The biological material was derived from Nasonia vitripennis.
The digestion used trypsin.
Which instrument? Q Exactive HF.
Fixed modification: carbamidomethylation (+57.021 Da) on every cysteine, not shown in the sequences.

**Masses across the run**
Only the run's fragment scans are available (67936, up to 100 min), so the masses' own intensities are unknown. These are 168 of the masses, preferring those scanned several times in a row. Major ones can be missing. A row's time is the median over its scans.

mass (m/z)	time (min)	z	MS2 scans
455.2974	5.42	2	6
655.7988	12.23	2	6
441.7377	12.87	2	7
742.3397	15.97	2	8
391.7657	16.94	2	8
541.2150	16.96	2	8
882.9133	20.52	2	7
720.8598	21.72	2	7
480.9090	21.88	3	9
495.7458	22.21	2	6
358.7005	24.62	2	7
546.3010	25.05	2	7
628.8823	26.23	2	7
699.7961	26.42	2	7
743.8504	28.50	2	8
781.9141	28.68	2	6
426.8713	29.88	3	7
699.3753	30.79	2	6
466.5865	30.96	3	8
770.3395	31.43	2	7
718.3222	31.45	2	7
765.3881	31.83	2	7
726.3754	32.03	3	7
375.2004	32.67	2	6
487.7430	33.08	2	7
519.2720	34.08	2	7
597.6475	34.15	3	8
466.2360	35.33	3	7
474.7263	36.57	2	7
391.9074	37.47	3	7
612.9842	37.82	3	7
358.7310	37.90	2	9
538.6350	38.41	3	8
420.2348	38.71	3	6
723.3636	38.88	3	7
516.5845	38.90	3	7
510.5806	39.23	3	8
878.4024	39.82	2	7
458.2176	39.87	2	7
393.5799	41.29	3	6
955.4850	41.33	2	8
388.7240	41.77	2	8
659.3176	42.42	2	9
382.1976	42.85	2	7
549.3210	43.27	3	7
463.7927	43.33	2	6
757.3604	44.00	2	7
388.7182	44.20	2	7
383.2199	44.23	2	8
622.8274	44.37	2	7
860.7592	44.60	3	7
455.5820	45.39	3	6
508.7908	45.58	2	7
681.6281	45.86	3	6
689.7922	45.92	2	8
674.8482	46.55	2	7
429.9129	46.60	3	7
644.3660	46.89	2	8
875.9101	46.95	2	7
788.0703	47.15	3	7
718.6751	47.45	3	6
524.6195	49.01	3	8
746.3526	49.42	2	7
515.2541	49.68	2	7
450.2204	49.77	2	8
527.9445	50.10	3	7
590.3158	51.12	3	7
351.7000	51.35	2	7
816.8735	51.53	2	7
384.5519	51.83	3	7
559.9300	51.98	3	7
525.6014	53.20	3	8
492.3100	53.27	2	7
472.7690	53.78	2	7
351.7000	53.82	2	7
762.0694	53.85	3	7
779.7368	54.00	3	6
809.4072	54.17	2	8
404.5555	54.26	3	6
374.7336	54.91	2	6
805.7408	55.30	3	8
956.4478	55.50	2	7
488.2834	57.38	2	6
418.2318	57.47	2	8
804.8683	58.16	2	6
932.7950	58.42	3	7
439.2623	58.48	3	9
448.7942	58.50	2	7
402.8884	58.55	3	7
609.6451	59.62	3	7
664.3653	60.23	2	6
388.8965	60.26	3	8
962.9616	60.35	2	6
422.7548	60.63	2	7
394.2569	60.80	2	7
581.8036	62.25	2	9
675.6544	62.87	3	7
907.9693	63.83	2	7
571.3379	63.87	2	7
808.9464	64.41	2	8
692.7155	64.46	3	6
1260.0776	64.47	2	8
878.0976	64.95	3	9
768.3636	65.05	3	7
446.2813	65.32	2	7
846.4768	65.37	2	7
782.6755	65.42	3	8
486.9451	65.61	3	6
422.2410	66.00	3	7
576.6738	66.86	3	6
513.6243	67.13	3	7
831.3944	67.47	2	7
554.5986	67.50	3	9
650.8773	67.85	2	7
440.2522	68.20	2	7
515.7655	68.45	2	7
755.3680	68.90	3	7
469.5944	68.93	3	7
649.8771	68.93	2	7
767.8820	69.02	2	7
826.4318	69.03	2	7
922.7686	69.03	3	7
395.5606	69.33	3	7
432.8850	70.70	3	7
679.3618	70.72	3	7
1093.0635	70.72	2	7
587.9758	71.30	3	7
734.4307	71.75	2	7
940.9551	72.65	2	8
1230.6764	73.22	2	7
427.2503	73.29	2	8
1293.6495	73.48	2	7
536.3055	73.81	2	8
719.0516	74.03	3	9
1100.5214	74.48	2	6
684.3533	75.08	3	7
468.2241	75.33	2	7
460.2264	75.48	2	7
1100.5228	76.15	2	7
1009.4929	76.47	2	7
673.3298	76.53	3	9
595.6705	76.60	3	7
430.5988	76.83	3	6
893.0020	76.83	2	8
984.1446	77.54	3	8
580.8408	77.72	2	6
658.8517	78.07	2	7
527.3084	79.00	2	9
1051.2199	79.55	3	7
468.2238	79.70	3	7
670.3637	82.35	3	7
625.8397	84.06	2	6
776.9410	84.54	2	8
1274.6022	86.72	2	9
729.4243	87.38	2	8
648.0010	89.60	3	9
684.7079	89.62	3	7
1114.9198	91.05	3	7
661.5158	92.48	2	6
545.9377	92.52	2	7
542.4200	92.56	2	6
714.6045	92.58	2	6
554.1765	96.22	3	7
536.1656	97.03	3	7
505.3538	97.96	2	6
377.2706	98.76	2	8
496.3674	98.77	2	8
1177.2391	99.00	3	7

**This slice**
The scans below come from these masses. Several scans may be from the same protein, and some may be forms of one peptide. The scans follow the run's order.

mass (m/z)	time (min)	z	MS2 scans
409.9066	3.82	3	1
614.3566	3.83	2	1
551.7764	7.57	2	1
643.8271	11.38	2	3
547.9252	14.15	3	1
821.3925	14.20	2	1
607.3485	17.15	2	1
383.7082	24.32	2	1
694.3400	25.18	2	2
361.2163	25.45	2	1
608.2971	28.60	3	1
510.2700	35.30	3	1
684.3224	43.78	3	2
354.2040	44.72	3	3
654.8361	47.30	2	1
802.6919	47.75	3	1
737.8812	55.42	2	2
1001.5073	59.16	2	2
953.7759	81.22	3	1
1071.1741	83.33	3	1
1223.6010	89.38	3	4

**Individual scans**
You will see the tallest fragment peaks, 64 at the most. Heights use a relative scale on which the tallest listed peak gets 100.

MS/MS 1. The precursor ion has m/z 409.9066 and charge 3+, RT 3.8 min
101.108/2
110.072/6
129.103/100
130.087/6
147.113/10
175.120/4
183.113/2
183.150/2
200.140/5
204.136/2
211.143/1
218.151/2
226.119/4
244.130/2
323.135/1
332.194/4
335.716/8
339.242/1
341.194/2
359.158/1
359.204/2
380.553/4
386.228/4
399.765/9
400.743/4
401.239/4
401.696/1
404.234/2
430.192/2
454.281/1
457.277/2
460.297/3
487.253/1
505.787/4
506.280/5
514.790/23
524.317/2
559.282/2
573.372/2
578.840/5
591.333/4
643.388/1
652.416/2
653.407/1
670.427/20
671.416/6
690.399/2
Peptide: AKDDKPLKNAK (99%)
From: Adenosylhomocysteinase (A0A7M7H6N2)
Interpreted peaks: y1 = 147.113; y2 = 218.151; y3 = 332.194; y5 = 573.372; y6 = 670.427; y6^2+ = 335.716; y7^2+ = 399.765; y8^2+ = 457.277; y9^2+ = 514.790; y10^2+ = 578.840; y10^3+ = 386.228; b2 = 200.140; b4 = 430.192; b9^2+ = 505.787; y1-H2O = 129.103; y1-NH3 = 130.087; y6-NH3 = 653.407; y9-NH3^2+ = 506.280; b2-NH3 = 183.113; parent-NH3^3+ = 404.234; int. PL-CO = 183.150; int. PL = 211.143; int. KD = 244.130; int. KPL = 339.242; int. KDD = 359.158; int. KDDK = 487.253; int. PLKNA = 524.317; immonium K = 101.108

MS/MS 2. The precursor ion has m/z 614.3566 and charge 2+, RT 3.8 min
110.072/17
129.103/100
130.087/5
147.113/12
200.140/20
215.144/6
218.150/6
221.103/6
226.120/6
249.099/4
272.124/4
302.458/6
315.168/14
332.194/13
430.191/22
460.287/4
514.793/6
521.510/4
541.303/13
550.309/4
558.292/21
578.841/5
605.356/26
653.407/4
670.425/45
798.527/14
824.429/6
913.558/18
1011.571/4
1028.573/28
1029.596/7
The same neutral mass as scan 1, in a different charge state and at about the same time. Recurring here: that scan's b2, b4, y1, y2, y3, y6, y9^2+ and y10^2+.
Peptide: AKDDKPLKNAK (99%)
From: Adenosylhomocysteinase (A0A7M7H6N2)
Interpreted peaks: y1 = 147.113; y2 = 218.150; y3 = 332.194; y4 = 460.287; y6 = 670.425; y7 = 798.527; y8 = 913.558; y9 = 1028.573; y9^2+ = 514.793; y10^2+ = 578.841; b2 = 200.140; b3 = 315.168; b4 = 430.191; b5 = 558.292; b10^2+ = 541.303; y1-H2O = 129.103; y1-NH3 = 130.087; y6-NH3 = 653.407; parent-H2O^2+ = 605.356

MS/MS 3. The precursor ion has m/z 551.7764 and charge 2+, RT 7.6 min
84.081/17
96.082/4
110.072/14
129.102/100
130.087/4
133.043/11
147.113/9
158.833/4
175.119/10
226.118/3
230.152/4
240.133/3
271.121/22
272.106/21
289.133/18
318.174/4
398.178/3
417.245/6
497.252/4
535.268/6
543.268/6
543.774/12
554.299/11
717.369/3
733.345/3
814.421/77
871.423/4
Peptide: CKPYHVGNK (99%)
From: Kynurenine 3-monooxygenase (100118238, A0A7M7G7E3)
Interpreted peaks: y1 = 147.113; y3 = 318.174; y4 = 417.245; y5 = 554.299; y6 = 717.369; y7 = 814.421; b2 = 289.133; y1-H2O = 129.102; y1-NH3 = 130.087; b2-H2O = 271.121; b2-NH3 = 272.106; a1 = 133.043; parent-NH3^2+ = 543.268; int. PYHV = 497.252; immonium K-NH3 = 84.081; immonium H = 110.072

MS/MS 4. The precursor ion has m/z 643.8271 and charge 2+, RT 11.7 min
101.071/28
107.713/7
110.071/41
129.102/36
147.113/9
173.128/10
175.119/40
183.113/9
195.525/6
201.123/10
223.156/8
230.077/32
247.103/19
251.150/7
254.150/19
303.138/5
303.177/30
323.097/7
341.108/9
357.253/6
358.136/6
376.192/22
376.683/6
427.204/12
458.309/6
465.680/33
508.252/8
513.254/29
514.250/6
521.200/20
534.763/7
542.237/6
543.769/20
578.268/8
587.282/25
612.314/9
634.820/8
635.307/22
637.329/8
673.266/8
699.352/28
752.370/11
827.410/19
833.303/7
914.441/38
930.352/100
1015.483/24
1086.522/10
Peptide: LSATSQSVHSNR (99%)
From: WD repeat-containing protein 20 (100119692, A0A7M7H248)
Interpreted peaks: y1 = 175.119; y3 = 376.192; y4 = 513.254; y5 = 612.314; y6 = 699.352; y7 = 827.410; y8 = 914.441; y9 = 1015.483; y9^2+ = 508.252; y10 = 1086.522; y10^2+ = 543.769; y11^2+ = 587.282; b2 = 201.123; y10-H2O^2+ = 534.763; y11-H2O^2+ = 578.268; b2-H2O = 183.113; b3-H2O = 254.150; a2 = 173.128; parent-H2O^2+ = 634.820; parent-NH3^2+ = 635.307; immonium Q = 101.071; immonium H = 110.071

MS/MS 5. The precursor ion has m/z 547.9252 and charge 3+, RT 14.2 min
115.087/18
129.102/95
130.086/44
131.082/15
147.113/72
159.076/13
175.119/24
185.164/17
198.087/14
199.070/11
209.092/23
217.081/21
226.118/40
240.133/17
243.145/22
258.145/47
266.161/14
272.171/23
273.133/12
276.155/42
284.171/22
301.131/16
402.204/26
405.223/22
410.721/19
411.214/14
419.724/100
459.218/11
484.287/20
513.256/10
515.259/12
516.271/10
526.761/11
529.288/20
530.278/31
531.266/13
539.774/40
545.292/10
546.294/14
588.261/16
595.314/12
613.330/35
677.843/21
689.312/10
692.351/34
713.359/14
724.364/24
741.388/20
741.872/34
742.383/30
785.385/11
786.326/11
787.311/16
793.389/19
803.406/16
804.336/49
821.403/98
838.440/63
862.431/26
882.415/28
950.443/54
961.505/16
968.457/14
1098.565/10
Peptide: NKTDETDPQESLHK (90%)
From: Translation initiation factor eIF2B subunit beta (100116522, A0A7M7G2X7)
Interpreted peaks: y1 = 147.113; y2 = 284.171; y4 = 484.287; y5 = 613.330; y6 = 741.388; y7 = 838.440; y7^2+ = 419.724; b2 = 243.145; b4 = 459.218; b5 = 588.261; b6 = 689.312; b7 = 804.336; y1-H2O = 129.102; y1-NH3 = 130.086; y2-H2O = 266.161; y5-H2O = 595.314; y6-NH3 = 724.364; y7-H2O^2+ = 410.721; y7-NH3^2+ = 411.214; b2-NH3 = 226.118; b7-H2O = 786.326; b7-NH3 = 787.311; int. TD-H2O = 199.070; int. TD = 217.081

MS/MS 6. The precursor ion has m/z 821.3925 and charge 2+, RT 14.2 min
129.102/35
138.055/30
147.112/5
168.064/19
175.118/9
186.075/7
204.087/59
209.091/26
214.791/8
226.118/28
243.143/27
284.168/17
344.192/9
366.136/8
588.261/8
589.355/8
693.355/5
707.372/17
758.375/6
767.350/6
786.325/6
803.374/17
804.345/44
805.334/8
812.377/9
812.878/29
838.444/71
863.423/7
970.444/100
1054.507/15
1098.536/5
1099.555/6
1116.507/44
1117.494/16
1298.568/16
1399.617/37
The same neutral mass as scan 5, at another charge and at about the same time. The peaks in common include scan 5's b2, b5, b7, y1, y2 and y7.
Peptide: NKTDETDPQESLHK (90%)
From: Translation initiation factor eIF2B subunit beta (100116522, A0A7M7G2X7)
Interpreted peaks: y1 = 147.112; y2 = 284.168; y7 = 838.444; y9 = 1054.507; y11 = 1298.568; y12 = 1399.617; b2 = 243.143; b3 = 344.192; b5 = 588.261; b7 = 804.345; y1-H2O = 129.102; b2-NH3 = 226.118; b7-H2O = 786.325; parent-H2O^2+ = 812.377; parent-NH3^2+ = 812.878

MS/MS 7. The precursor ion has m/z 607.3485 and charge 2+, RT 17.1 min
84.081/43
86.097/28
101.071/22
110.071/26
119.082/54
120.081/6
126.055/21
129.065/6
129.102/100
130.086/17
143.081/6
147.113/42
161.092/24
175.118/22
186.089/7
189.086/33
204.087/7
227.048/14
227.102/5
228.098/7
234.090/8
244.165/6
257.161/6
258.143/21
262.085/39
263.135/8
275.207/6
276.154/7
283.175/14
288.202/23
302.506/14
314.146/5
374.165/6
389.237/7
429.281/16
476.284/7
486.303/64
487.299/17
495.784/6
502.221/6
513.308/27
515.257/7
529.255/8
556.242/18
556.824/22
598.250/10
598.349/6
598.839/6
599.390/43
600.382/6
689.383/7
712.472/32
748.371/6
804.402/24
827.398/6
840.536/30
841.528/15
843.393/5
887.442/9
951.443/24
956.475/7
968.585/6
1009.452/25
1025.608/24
Peptide: TSGQQILGPGKK (99%)
From: NSFL1 cofactor p47 (100116785, A0A7M7G2F7)
Interpreted peaks: y1 = 147.113; y2 = 275.207; y4 = 429.281; y5 = 486.303; y6 = 599.390; y7 = 712.472; y8 = 840.536; y9 = 968.585; y10 = 1025.608; y10^2+ = 513.308; y11^2+ = 556.824; b2 = 189.086; b4 = 374.165; b5 = 502.221; y1-H2O = 129.102; y1-NH3 = 130.086; y9-NH3^2+ = 476.284; b3-H2O = 228.098; a2 = 161.092; parent-H2O^2+ = 598.349; parent-NH3^2+ = 598.839; int. PGK = 283.175; int. GQQ = 314.146; immonium K-NH3 = 84.081; immonium L/I = 86.097; immonium Q = 101.071

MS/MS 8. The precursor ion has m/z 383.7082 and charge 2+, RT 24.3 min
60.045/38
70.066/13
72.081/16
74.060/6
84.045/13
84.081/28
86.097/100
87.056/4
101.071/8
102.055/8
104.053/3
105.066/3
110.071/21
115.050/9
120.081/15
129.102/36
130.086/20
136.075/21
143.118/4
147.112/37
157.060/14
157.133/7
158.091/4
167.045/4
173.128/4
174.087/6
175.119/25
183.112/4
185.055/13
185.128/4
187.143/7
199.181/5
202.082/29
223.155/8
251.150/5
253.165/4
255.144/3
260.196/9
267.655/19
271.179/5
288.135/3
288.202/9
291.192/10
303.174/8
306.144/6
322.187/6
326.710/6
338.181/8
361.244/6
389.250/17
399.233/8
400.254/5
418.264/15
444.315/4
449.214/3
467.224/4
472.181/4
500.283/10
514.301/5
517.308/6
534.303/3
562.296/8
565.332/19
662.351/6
Peptide: SNFGTIK (99%)
From: NSFL1 cofactor p47 (100116785, A0A7M7G2F7)
Interpreted peaks: y1 = 147.112; y2 = 260.196; y3 = 361.244; y4 = 418.264; y5 = 565.332; b2 = 202.082; y1-H2O = 129.102; y1-NH3 = 130.086; y4-H2O = 400.254; y6-NH3 = 662.351; b2-NH3 = 185.055; a1 = 60.045; a2 = 174.087; int. FGT-H2O = 288.135; int. FGT = 306.144; immonium T = 74.060; immonium K-NH3 = 84.081; immonium L/I = 86.097; immonium N = 87.056; immonium F = 120.081
Likely co-fragmented peptide: LREYAQTLR, 3+, precursor 383.88. Ions: y1 = 175.119; y2 = 288.202; y3 = 389.250; b3 = 399.233; y4 = 517.308; b4 = 562.296

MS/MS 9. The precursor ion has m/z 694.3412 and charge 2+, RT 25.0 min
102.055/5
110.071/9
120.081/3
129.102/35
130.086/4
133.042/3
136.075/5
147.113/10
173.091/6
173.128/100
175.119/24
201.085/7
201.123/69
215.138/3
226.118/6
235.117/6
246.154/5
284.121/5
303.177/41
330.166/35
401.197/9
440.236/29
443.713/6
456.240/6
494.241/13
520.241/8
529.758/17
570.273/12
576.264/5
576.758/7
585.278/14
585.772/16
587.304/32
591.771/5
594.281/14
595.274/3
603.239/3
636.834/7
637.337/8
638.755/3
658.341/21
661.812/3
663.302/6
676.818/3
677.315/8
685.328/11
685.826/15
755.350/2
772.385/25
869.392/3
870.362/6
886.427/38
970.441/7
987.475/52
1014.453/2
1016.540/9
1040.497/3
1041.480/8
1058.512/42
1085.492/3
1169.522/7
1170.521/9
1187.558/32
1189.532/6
Peptide: SLEATNNAFHGAR (99%)
From: Adenosylhomocysteinase (A0A7M7H6N2)
Interpreted peaks: y1 = 175.119; y2 = 246.154; y3 = 303.177; y4 = 440.236; y5 = 587.304; y6 = 658.341; y7 = 772.385; y8 = 886.427; y8^2+ = 443.713; y9 = 987.475; y9^2+ = 494.241; y10 = 1058.512; y10^2+ = 529.758; y11 = 1187.558; y11^2+ = 594.281; b2 = 201.123; b3 = 330.166; b10 = 1085.492; y5-NH3 = 570.273; y9-NH3 = 970.441; y10-H2O = 1040.497; y10-NH3 = 1041.480; y11-NH3 = 1170.521; y11-H2O^2+ = 585.278; y11-NH3^2+ = 585.772; a2 = 173.128; parent-H2O^2+ = 685.328; parent-NH3^2+ = 685.826; int. AT = 173.091; int. EA = 201.085; immonium E = 102.055; immonium H = 110.071; immonium F = 120.081

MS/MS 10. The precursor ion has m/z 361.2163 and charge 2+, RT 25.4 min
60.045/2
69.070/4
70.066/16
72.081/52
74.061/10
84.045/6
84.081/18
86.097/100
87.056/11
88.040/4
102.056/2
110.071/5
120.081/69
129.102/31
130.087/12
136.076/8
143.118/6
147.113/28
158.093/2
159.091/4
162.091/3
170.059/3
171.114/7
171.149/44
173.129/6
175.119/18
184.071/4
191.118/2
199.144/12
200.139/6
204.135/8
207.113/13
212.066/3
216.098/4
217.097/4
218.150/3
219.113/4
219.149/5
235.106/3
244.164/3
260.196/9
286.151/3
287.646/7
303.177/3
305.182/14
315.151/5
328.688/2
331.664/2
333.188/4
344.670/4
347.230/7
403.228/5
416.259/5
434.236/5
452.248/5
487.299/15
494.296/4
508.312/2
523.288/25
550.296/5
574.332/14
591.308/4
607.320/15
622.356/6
Peptide: VVAFTGK (99%)
From: NSFL1 cofactor p47 (100116785, A0A7M7G2F7)
Interpreted peaks: y1 = 147.113; y2 = 204.135; y3 = 305.182; y4 = 452.248; y5 = 523.288; y6 = 622.356; b2 = 199.144; y1-H2O = 129.102; y1-NH3 = 130.087; y4-H2O = 434.236; a2 = 171.149; immonium V = 72.081; immonium T = 74.061; immonium K-NH3 = 84.081; immonium F = 120.081

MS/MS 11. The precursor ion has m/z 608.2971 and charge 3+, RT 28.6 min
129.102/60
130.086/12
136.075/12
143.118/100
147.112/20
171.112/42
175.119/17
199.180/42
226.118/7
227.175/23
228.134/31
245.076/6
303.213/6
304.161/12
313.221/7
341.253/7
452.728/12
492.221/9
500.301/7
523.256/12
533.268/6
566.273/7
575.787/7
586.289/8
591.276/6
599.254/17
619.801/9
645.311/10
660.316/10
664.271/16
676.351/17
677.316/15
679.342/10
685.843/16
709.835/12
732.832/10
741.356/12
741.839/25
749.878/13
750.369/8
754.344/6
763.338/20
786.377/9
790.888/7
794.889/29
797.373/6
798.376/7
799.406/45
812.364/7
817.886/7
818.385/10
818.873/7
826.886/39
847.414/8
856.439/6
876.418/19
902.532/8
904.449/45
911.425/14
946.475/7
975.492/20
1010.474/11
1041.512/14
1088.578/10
Peptide: AVGLEDEVVNHHGTAM[Oxidation]K (99%)
From: Kynurenine 3-monooxygenase (100118238, A0A7M7G7E3)
Interpreted peaks: y1 = 147.112; y5 = 523.256; y6 = 660.316; y7 = 797.373; y8 = 911.425; y9 = 1010.474; y11^2+ = 619.801; y12^2+ = 677.316; y13^2+ = 741.839; y14^2+ = 798.376; y15^2+ = 826.886; y16^2+ = 876.418; b2 = 171.112; b3 = 228.134; y1-H2O = 129.102; y1-NH3 = 130.086; y8-CH4SO = 847.414; y12-CH4SO^2+ = 645.311; y13-CH4SO^2+ = 709.835; y13-H2O^2+ = 732.832; y15-CH4SO^2+ = 794.889; y15-H2O^2+ = 817.886; y15-NH3^2+ = 818.385; a2 = 143.118

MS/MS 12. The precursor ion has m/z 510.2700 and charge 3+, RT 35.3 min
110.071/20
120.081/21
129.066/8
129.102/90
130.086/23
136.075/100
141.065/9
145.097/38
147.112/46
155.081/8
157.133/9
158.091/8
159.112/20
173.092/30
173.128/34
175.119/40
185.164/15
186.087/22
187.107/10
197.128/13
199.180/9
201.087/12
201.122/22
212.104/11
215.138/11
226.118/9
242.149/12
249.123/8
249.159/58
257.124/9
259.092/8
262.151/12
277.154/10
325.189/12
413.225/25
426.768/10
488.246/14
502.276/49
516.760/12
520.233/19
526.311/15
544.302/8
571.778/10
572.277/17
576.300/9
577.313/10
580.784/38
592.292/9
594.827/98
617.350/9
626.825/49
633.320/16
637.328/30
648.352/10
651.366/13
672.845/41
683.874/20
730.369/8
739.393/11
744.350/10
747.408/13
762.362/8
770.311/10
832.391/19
Peptide: YITTM[Oxidation]RPQYALR (90%)
From: NSFL1 cofactor p47 (100116785, A0A7M7G2F7)
Interpreted peaks: y1 = 175.119; y6 = 747.408; y9^2+ = 576.300; y10^2+ = 626.825; b2 = 277.154; y1-NH3 = 158.091; y9-CH4SO^2+ = 544.302; y10-CH4SO^2+ = 594.827; a2 = 249.159; immonium Y = 136.075

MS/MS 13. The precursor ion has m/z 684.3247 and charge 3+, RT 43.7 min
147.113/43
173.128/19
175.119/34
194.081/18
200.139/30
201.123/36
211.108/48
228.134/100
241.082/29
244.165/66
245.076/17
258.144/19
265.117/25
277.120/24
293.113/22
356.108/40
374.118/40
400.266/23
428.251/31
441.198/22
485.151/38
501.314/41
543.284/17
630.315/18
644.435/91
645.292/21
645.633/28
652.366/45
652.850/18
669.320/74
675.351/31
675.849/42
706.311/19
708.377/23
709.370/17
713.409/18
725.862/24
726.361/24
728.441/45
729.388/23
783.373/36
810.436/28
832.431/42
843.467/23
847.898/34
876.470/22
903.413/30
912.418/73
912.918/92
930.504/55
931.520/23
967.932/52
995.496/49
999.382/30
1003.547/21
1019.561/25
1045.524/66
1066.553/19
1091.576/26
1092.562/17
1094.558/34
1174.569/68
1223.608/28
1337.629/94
Peptide: VQEEDIYEDSDNLTRPK (99%)
From: NSFL1 cofactor p47 (100116785, A0A7M7G2F7)
Interpreted peaks: y1 = 147.113; y2 = 244.165; y3 = 400.266; y4 = 501.314; y6 = 728.441; y7 = 843.467; y8 = 930.504; y9 = 1045.524; y10 = 1174.569; y11 = 1337.629; y11^2+ = 669.320; y12^2+ = 725.862; y13^2+ = 783.373; y14^2+ = 847.898; y15^2+ = 912.418; b2 = 228.134; y15-H2O^2+ = 903.413; y16-NH3^2+ = 967.932; b2-NH3 = 211.108; a2 = 200.139; int. ED = 245.076; int. YE-CO = 265.117; int. YE = 293.113; int. EED-H2O = 356.108; int. EED = 374.118; y12^2+ iso1 = 726.361; y15^2+ iso1 = 912.918

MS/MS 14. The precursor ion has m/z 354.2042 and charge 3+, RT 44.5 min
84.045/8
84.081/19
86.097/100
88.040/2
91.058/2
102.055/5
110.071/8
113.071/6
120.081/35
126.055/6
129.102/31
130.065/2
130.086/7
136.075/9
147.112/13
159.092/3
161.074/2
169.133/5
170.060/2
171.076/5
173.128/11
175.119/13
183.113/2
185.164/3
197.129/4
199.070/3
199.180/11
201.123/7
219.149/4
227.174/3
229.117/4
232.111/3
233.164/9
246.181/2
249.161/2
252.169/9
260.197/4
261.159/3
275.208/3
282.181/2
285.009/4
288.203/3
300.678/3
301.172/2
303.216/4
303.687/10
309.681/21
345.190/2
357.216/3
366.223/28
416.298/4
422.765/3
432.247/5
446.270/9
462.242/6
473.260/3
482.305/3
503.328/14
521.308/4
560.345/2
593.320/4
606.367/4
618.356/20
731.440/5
Peptide: ESIIDSLKR (99%)
From: Adenosylhomocysteinase (A0A7M7H6N2)
Interpreted peaks: y1 = 175.119; y2 = 303.216; y3 = 416.298; y4 = 503.328; y4^2+ = 252.169; y5 = 618.356; y5^2+ = 309.681; y6 = 731.440; y6^2+ = 366.223; y7^2+ = 422.765; y7^3+ = 282.181; y5-H2O^2+ = 300.678; y5-NH3^2+ = 301.172; y6-H2O^2+ = 357.216; b2-H2O = 199.070; a1 = 102.055; int. SI-CO = 173.128; int. SI-H2O = 183.113; int. II-CO = 199.180; int. SI = 201.123; int. II = 227.174; int. ID = 229.117; immonium E-H2O = 84.045; immonium K-NH3 = 84.081; immonium L/I = 86.097; immonium D = 88.040

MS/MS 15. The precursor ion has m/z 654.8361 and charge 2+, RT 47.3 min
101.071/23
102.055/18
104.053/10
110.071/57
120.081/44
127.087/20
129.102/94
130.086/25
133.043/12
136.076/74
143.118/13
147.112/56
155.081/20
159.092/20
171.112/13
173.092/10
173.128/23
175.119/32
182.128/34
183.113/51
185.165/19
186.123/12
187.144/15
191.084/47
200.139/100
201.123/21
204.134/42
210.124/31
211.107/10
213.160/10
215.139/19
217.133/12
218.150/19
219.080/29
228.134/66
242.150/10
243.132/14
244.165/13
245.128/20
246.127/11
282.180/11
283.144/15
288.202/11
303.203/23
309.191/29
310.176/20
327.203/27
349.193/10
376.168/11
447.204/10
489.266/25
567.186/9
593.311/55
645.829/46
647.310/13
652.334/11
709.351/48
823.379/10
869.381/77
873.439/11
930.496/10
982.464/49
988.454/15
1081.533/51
Peptide: QVVICGYGEVGK (99%)
From: Adenosylhomocysteinase (A0A7M7H6N2)
Interpreted peaks: y1 = 147.112; y2 = 204.134; y3 = 303.203; y5 = 489.266; y6 = 652.334; y7 = 709.351; y8 = 869.381; y9 = 982.464; y10 = 1081.533; b2 = 228.134; b3 = 327.203; y1-H2O = 129.102; y1-NH3 = 130.086; y2-H2O = 186.123; b2-H2O = 210.124; b2-NH3 = 211.107; b3-H2O = 309.191; b3-NH3 = 310.176; b9-H2O = 988.454; a1 = 101.071; a2 = 200.139; parent-H2O^2+ = 645.829; int. VI-CO = 185.165; int. VI = 213.160; immonium E = 102.055; immonium C(cam) = 133.043; immonium Y = 136.076

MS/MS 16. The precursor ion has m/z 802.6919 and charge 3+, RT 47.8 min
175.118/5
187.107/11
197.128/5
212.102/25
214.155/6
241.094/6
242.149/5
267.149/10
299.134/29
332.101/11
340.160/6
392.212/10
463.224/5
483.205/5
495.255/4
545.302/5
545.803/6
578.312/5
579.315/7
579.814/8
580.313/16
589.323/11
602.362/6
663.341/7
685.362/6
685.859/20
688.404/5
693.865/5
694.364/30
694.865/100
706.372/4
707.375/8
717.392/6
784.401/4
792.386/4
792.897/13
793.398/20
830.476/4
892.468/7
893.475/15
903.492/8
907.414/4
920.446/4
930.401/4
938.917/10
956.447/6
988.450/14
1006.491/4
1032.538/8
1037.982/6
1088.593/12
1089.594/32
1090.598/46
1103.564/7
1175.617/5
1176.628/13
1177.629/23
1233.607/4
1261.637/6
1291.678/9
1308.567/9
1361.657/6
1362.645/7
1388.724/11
Peptide: NGCVVCNM[Oxidation]GHSNTEIDINSLR (90%)
From: Adenosylhomocysteinase (A0A7M7H6N2)
Interpreted peaks: y1 = 175.118; y5 = 602.362; y6 = 717.392; y7 = 830.476; y11 = 1261.637; y16^2+ = 938.917; y17^2+ = 988.450; y18^2+ = 1037.982; b3 = 332.101; y16-NH3^2+ = 930.401; y17-CH4SO^2+ = 956.447

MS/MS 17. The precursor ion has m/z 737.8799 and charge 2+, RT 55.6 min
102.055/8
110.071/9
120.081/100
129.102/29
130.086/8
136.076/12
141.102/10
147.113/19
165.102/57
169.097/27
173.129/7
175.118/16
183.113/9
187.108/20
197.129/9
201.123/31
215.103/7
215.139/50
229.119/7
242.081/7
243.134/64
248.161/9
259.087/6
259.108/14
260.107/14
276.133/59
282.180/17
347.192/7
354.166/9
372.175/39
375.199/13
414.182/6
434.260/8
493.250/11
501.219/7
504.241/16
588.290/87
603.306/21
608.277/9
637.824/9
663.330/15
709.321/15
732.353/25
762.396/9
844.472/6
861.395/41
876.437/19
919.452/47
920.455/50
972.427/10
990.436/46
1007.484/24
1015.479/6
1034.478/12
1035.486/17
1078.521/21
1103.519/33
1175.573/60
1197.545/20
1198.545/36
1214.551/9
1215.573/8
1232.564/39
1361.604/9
Peptide: LSVPAMNVNDSVTK (99%)
From: Adenosylhomocysteinase (A0A7M7H6N2)
Interpreted peaks: y1 = 147.113; y2 = 248.161; y4 = 434.260; y6 = 663.330; y7 = 762.396; y8 = 876.437; y9 = 1007.484; y9^2+ = 504.241; y10 = 1078.521; y11 = 1175.573; y11^2+ = 588.290; y12^2+ = 637.824; b2 = 201.123; y1-H2O = 129.102; y1-NH3 = 130.086; b2-H2O = 183.113; b3-H2O = 282.180; a2 = 173.129; int. PAMN = 414.182
Likely co-fragmented peptide: IEELEEEVEAER, 2+, precursor 737.85. Ions: y1 = 175.118; b2 = 243.134; b3 = 372.175; y3 = 375.199; y5 = 603.306; y6 = 732.353; y7 = 861.395; y8 = 990.436; y9 = 1103.519; y10 = 1232.564; y11 = 1361.604

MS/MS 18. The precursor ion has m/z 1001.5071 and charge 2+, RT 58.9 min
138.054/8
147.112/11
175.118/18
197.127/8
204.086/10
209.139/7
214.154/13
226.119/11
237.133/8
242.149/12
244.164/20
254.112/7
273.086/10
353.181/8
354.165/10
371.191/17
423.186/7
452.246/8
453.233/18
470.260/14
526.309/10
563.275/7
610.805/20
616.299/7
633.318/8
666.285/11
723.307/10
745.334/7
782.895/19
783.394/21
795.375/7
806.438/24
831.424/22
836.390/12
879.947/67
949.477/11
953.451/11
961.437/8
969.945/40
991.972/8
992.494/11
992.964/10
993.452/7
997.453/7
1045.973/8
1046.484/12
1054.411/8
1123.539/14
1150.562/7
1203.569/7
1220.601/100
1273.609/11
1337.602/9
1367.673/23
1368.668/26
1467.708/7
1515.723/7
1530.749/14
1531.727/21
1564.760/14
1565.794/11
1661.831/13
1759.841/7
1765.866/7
Peptide: HVSPFQGVISGSNTAIMEK (60%); else other (40%)
From: Translation initiation factor eIF2B subunit beta (100116522, A0A7M7G2X7), if the peptide is right
Interpreted peaks: y1 = 147.112; y11 = 1150.562; y17 = 1765.866; b2 = 237.133; y15-NH3 = 1564.760; y15-NH3^2+ = 782.895; y16-NH3 = 1661.831; y16-NH3^2+ = 831.424; a2 = 209.139; parent-H2O^2+ = 992.494; y15-NH3^2+ iso1 = 783.394

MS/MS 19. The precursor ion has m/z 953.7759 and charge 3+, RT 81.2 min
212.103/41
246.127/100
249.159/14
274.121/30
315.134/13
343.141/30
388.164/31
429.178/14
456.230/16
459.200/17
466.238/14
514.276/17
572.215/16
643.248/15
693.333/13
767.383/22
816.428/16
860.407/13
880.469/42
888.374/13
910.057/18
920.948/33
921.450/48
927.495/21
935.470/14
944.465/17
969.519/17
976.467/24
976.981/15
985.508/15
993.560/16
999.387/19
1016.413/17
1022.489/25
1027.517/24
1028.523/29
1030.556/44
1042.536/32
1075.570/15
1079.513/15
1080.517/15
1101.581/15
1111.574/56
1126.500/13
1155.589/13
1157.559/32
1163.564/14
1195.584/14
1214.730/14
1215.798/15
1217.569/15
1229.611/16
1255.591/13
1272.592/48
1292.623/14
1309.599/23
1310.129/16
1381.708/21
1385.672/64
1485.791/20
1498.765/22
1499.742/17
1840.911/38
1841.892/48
Peptide: CINAENWQPNMILDDGGDATHLMLK isolated at M+3 (60%); else CINAENWQPN[Deamidated]MILDDGGDATHLMLK isolated at M+2 (25%); else other (15%)
From: Adenosylhomocysteinase (A0A7M7H6N2)
Interpreted peaks, taking the likeliest candidate: y9 = 985.508; y10 = 1042.536; y11 = 1157.559; y12 = 1272.592; y13 = 1385.672; y13^2+ = 693.333; y14 = 1498.765; y17 = 1840.911; y17^2+ = 920.948; b2 = 274.121; b3 = 388.164; b4 = 459.200; b7 = 888.374; b8 = 1016.413; y8-NH3^2+ = 456.230; y18-NH3^2+ = 976.467; b8-NH3 = 999.387; a2 = 246.127; int. PNM = 343.141; y17^2+ iso1 = 921.450

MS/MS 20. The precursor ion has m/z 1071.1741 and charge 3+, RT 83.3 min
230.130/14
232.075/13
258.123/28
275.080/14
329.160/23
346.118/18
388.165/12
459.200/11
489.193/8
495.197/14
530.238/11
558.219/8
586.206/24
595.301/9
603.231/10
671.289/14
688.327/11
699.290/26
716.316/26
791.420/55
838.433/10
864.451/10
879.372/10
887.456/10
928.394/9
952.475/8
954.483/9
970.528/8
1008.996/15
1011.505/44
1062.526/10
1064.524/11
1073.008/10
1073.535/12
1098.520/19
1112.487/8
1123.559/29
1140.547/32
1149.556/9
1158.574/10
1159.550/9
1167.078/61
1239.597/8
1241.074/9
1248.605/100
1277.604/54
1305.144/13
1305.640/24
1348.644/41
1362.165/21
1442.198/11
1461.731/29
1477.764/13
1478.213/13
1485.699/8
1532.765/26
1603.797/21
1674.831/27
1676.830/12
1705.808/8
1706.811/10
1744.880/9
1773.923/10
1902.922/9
Peptide: WAACNIYSTQNEVAAALAHEGYPVYAWR (99%)
From: Adenosylhomocysteinase (A0A7M7H6N2)
Interpreted peaks: y4 = 595.301; y6 = 791.420; y7 = 954.483; y8 = 1011.505; y9 = 1140.547; y10 = 1277.604; y11 = 1348.644; y12 = 1461.731; y13 = 1532.765; y14 = 1603.797; y15 = 1674.831; y16 = 1773.923; y16^2+ = 887.456; y17 = 1902.922; y18^2+ = 1008.996; y20^2+ = 1123.559; y21^2+ = 1167.078; y22^2+ = 1248.605; y23^2+ = 1305.144; y24^2+ = 1362.165; y25^2+ = 1442.198; b2 = 258.123; b3 = 329.160; b4 = 489.193; b5 = 603.231; b6 = 716.316; b7 = 879.372; y19-NH3^2+ = 1064.524; y21-NH3^2+ = 1158.574; y22-H2O^2+ = 1239.597; b5-NH3 = 586.206; b6-NH3 = 699.290; a2 = 230.130; a6 = 688.327; int. AC = 232.075; int. CN = 275.080; int. ACN = 346.118; int. CNI = 388.165; int. ACNI = 459.200; y23^2+ iso1 = 1305.640

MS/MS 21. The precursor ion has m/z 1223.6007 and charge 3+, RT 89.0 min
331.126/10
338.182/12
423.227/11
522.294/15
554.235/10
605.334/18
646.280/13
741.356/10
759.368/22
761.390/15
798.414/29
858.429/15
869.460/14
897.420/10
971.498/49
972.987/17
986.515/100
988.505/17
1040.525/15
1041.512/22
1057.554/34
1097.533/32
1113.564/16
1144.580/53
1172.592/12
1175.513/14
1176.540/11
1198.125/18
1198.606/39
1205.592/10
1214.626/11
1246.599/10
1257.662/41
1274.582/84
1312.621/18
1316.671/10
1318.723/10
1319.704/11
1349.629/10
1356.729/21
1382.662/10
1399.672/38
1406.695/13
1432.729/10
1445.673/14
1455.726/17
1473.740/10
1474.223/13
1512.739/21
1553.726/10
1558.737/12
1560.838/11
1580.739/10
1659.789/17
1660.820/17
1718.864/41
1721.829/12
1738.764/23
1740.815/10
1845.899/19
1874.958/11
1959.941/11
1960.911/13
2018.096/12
Peptide: SQSHNPVFDYVPPDLVTLFISNTGGNAPSYIYR (90%)
From: Translation initiation factor eIF2B subunit beta (100116522, A0A7M7G2X7)
Interpreted peaks: y2 = 338.182; y6 = 798.414; y7 = 869.460; y9 = 1040.525; y10 = 1097.533; y11 = 1198.606; y12 = 1312.621; y13 = 1399.672; y14 = 1512.739; y15 = 1659.789; y22^2+ = 1198.125; b5 = 554.235; b8 = 897.420; b10 = 1175.513; b11 = 1274.582; y31-NH3^2+ = 1718.864; int. PPDL = 423.227; int. PPDLV = 522.294

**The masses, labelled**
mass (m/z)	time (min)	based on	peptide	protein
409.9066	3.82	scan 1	AKDDKPLKNAK	Adenosylhomocysteinase (A0A7M7H6N2)
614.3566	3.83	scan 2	AKDDKPLKNAK	Adenosylhomocysteinase (A0A7M7H6N2)
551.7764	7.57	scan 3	CKPYHVGNK	Kynurenine 3-monooxygenase (A0A7M7G7E3)
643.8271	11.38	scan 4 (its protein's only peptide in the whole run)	LSATSQSVHSNR	WD repeat-containing protein 20 (A0A7M7H248) (rests on one peptide)
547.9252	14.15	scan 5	NKTDETDPQESLHK	Translation initiation factor eIF2B subunit beta (A0A7M7G2X7)
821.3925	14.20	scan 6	NKTDETDPQESLHK	Translation initiation factor eIF2B subunit beta (A0A7M7G2X7)
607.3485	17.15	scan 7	TSGQQILGPGKK	NSFL1 cofactor p47 (A0A7M7G2F7)
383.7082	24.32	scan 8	SNFGTIK	NSFL1 cofactor p47 (A0A7M7G2F7)
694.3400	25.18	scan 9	SLEATNNAFHGAR	Adenosylhomocysteinase (A0A7M7H6N2)
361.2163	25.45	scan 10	VVAFTGK	NSFL1 cofactor p47 (A0A7M7G2F7)
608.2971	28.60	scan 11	AVGLEDEVVNHHGTAM[Oxidation]K	Kynurenine 3-monooxygenase (A0A7M7G7E3)
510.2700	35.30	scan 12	YITTM[Oxidation]RPQYALR	NSFL1 cofactor p47 (A0A7M7G2F7)
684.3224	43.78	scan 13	VQEEDIYEDSDNLTRPK	NSFL1 cofactor p47 (A0A7M7G2F7)
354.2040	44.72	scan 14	ESIIDSLKR	Adenosylhomocysteinase (A0A7M7H6N2)
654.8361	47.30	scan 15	QVVICGYGEVGK	Adenosylhomocysteinase (A0A7M7H6N2)
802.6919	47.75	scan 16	NGCVVCNM[Oxidation]GHSNTEIDINSLR	Adenosylhomocysteinase (A0A7M7H6N2)
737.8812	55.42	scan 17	LSVPAMNVNDSVTK	Adenosylhomocysteinase (A0A7M7H6N2)
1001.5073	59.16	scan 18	HVSPFQGVISGSNTAIMEK (uncertain)	Translation initiation factor eIF2B subunit beta (A0A7M7G2X7), if the peptide is right
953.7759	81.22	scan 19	CINAENWQPNMILDDGGDATHLMLK isolated at M+3 (uncertain)	Adenosylhomocysteinase (A0A7M7H6N2)
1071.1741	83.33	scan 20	WAACNIYSTQNEVAAALAHEGYPVYAWR	Adenosylhomocysteinase (A0A7M7H6N2)
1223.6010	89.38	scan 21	SQSHNPVFDYVPPDLVTLFISNTGGNAPSYIYR	Translation initiation factor eIF2B subunit beta (A0A7M7G2X7)

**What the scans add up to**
- Scans 1, 2, 9, 14, 15, 16, 17, 19 and 20: 8 peptides of Adenosylhomocysteinase (A0A7M7H6N2). These scans cover residues 36-48, 140-150, 177-204, 218-242, 274-287, 298-306, 316-327 and 393-413 of its 533 residues.
- Scans 3 and 11: 2 peptides of Kynurenine 3-monooxygenase (100118238, A0A7M7G7E3). These scans cover residues 68-84 and 294-302 of its 451 residues.
- Scans 5, 6 and 21: 2 peptides of Translation initiation factor eIF2B subunit beta (100116522, A0A7M7G2X7). These scans cover residues 95-108 and 307-339 of its 352 residues. Scan 18 may belong here too.
- Scans 7, 8, 10, 12 and 13: 5 peptides of NSFL1 cofactor p47 (100116785, A0A7M7G2F7). These scans cover residues 59-75, 93-99, 123-134, 264-270 and 341-352 of its 387 residues.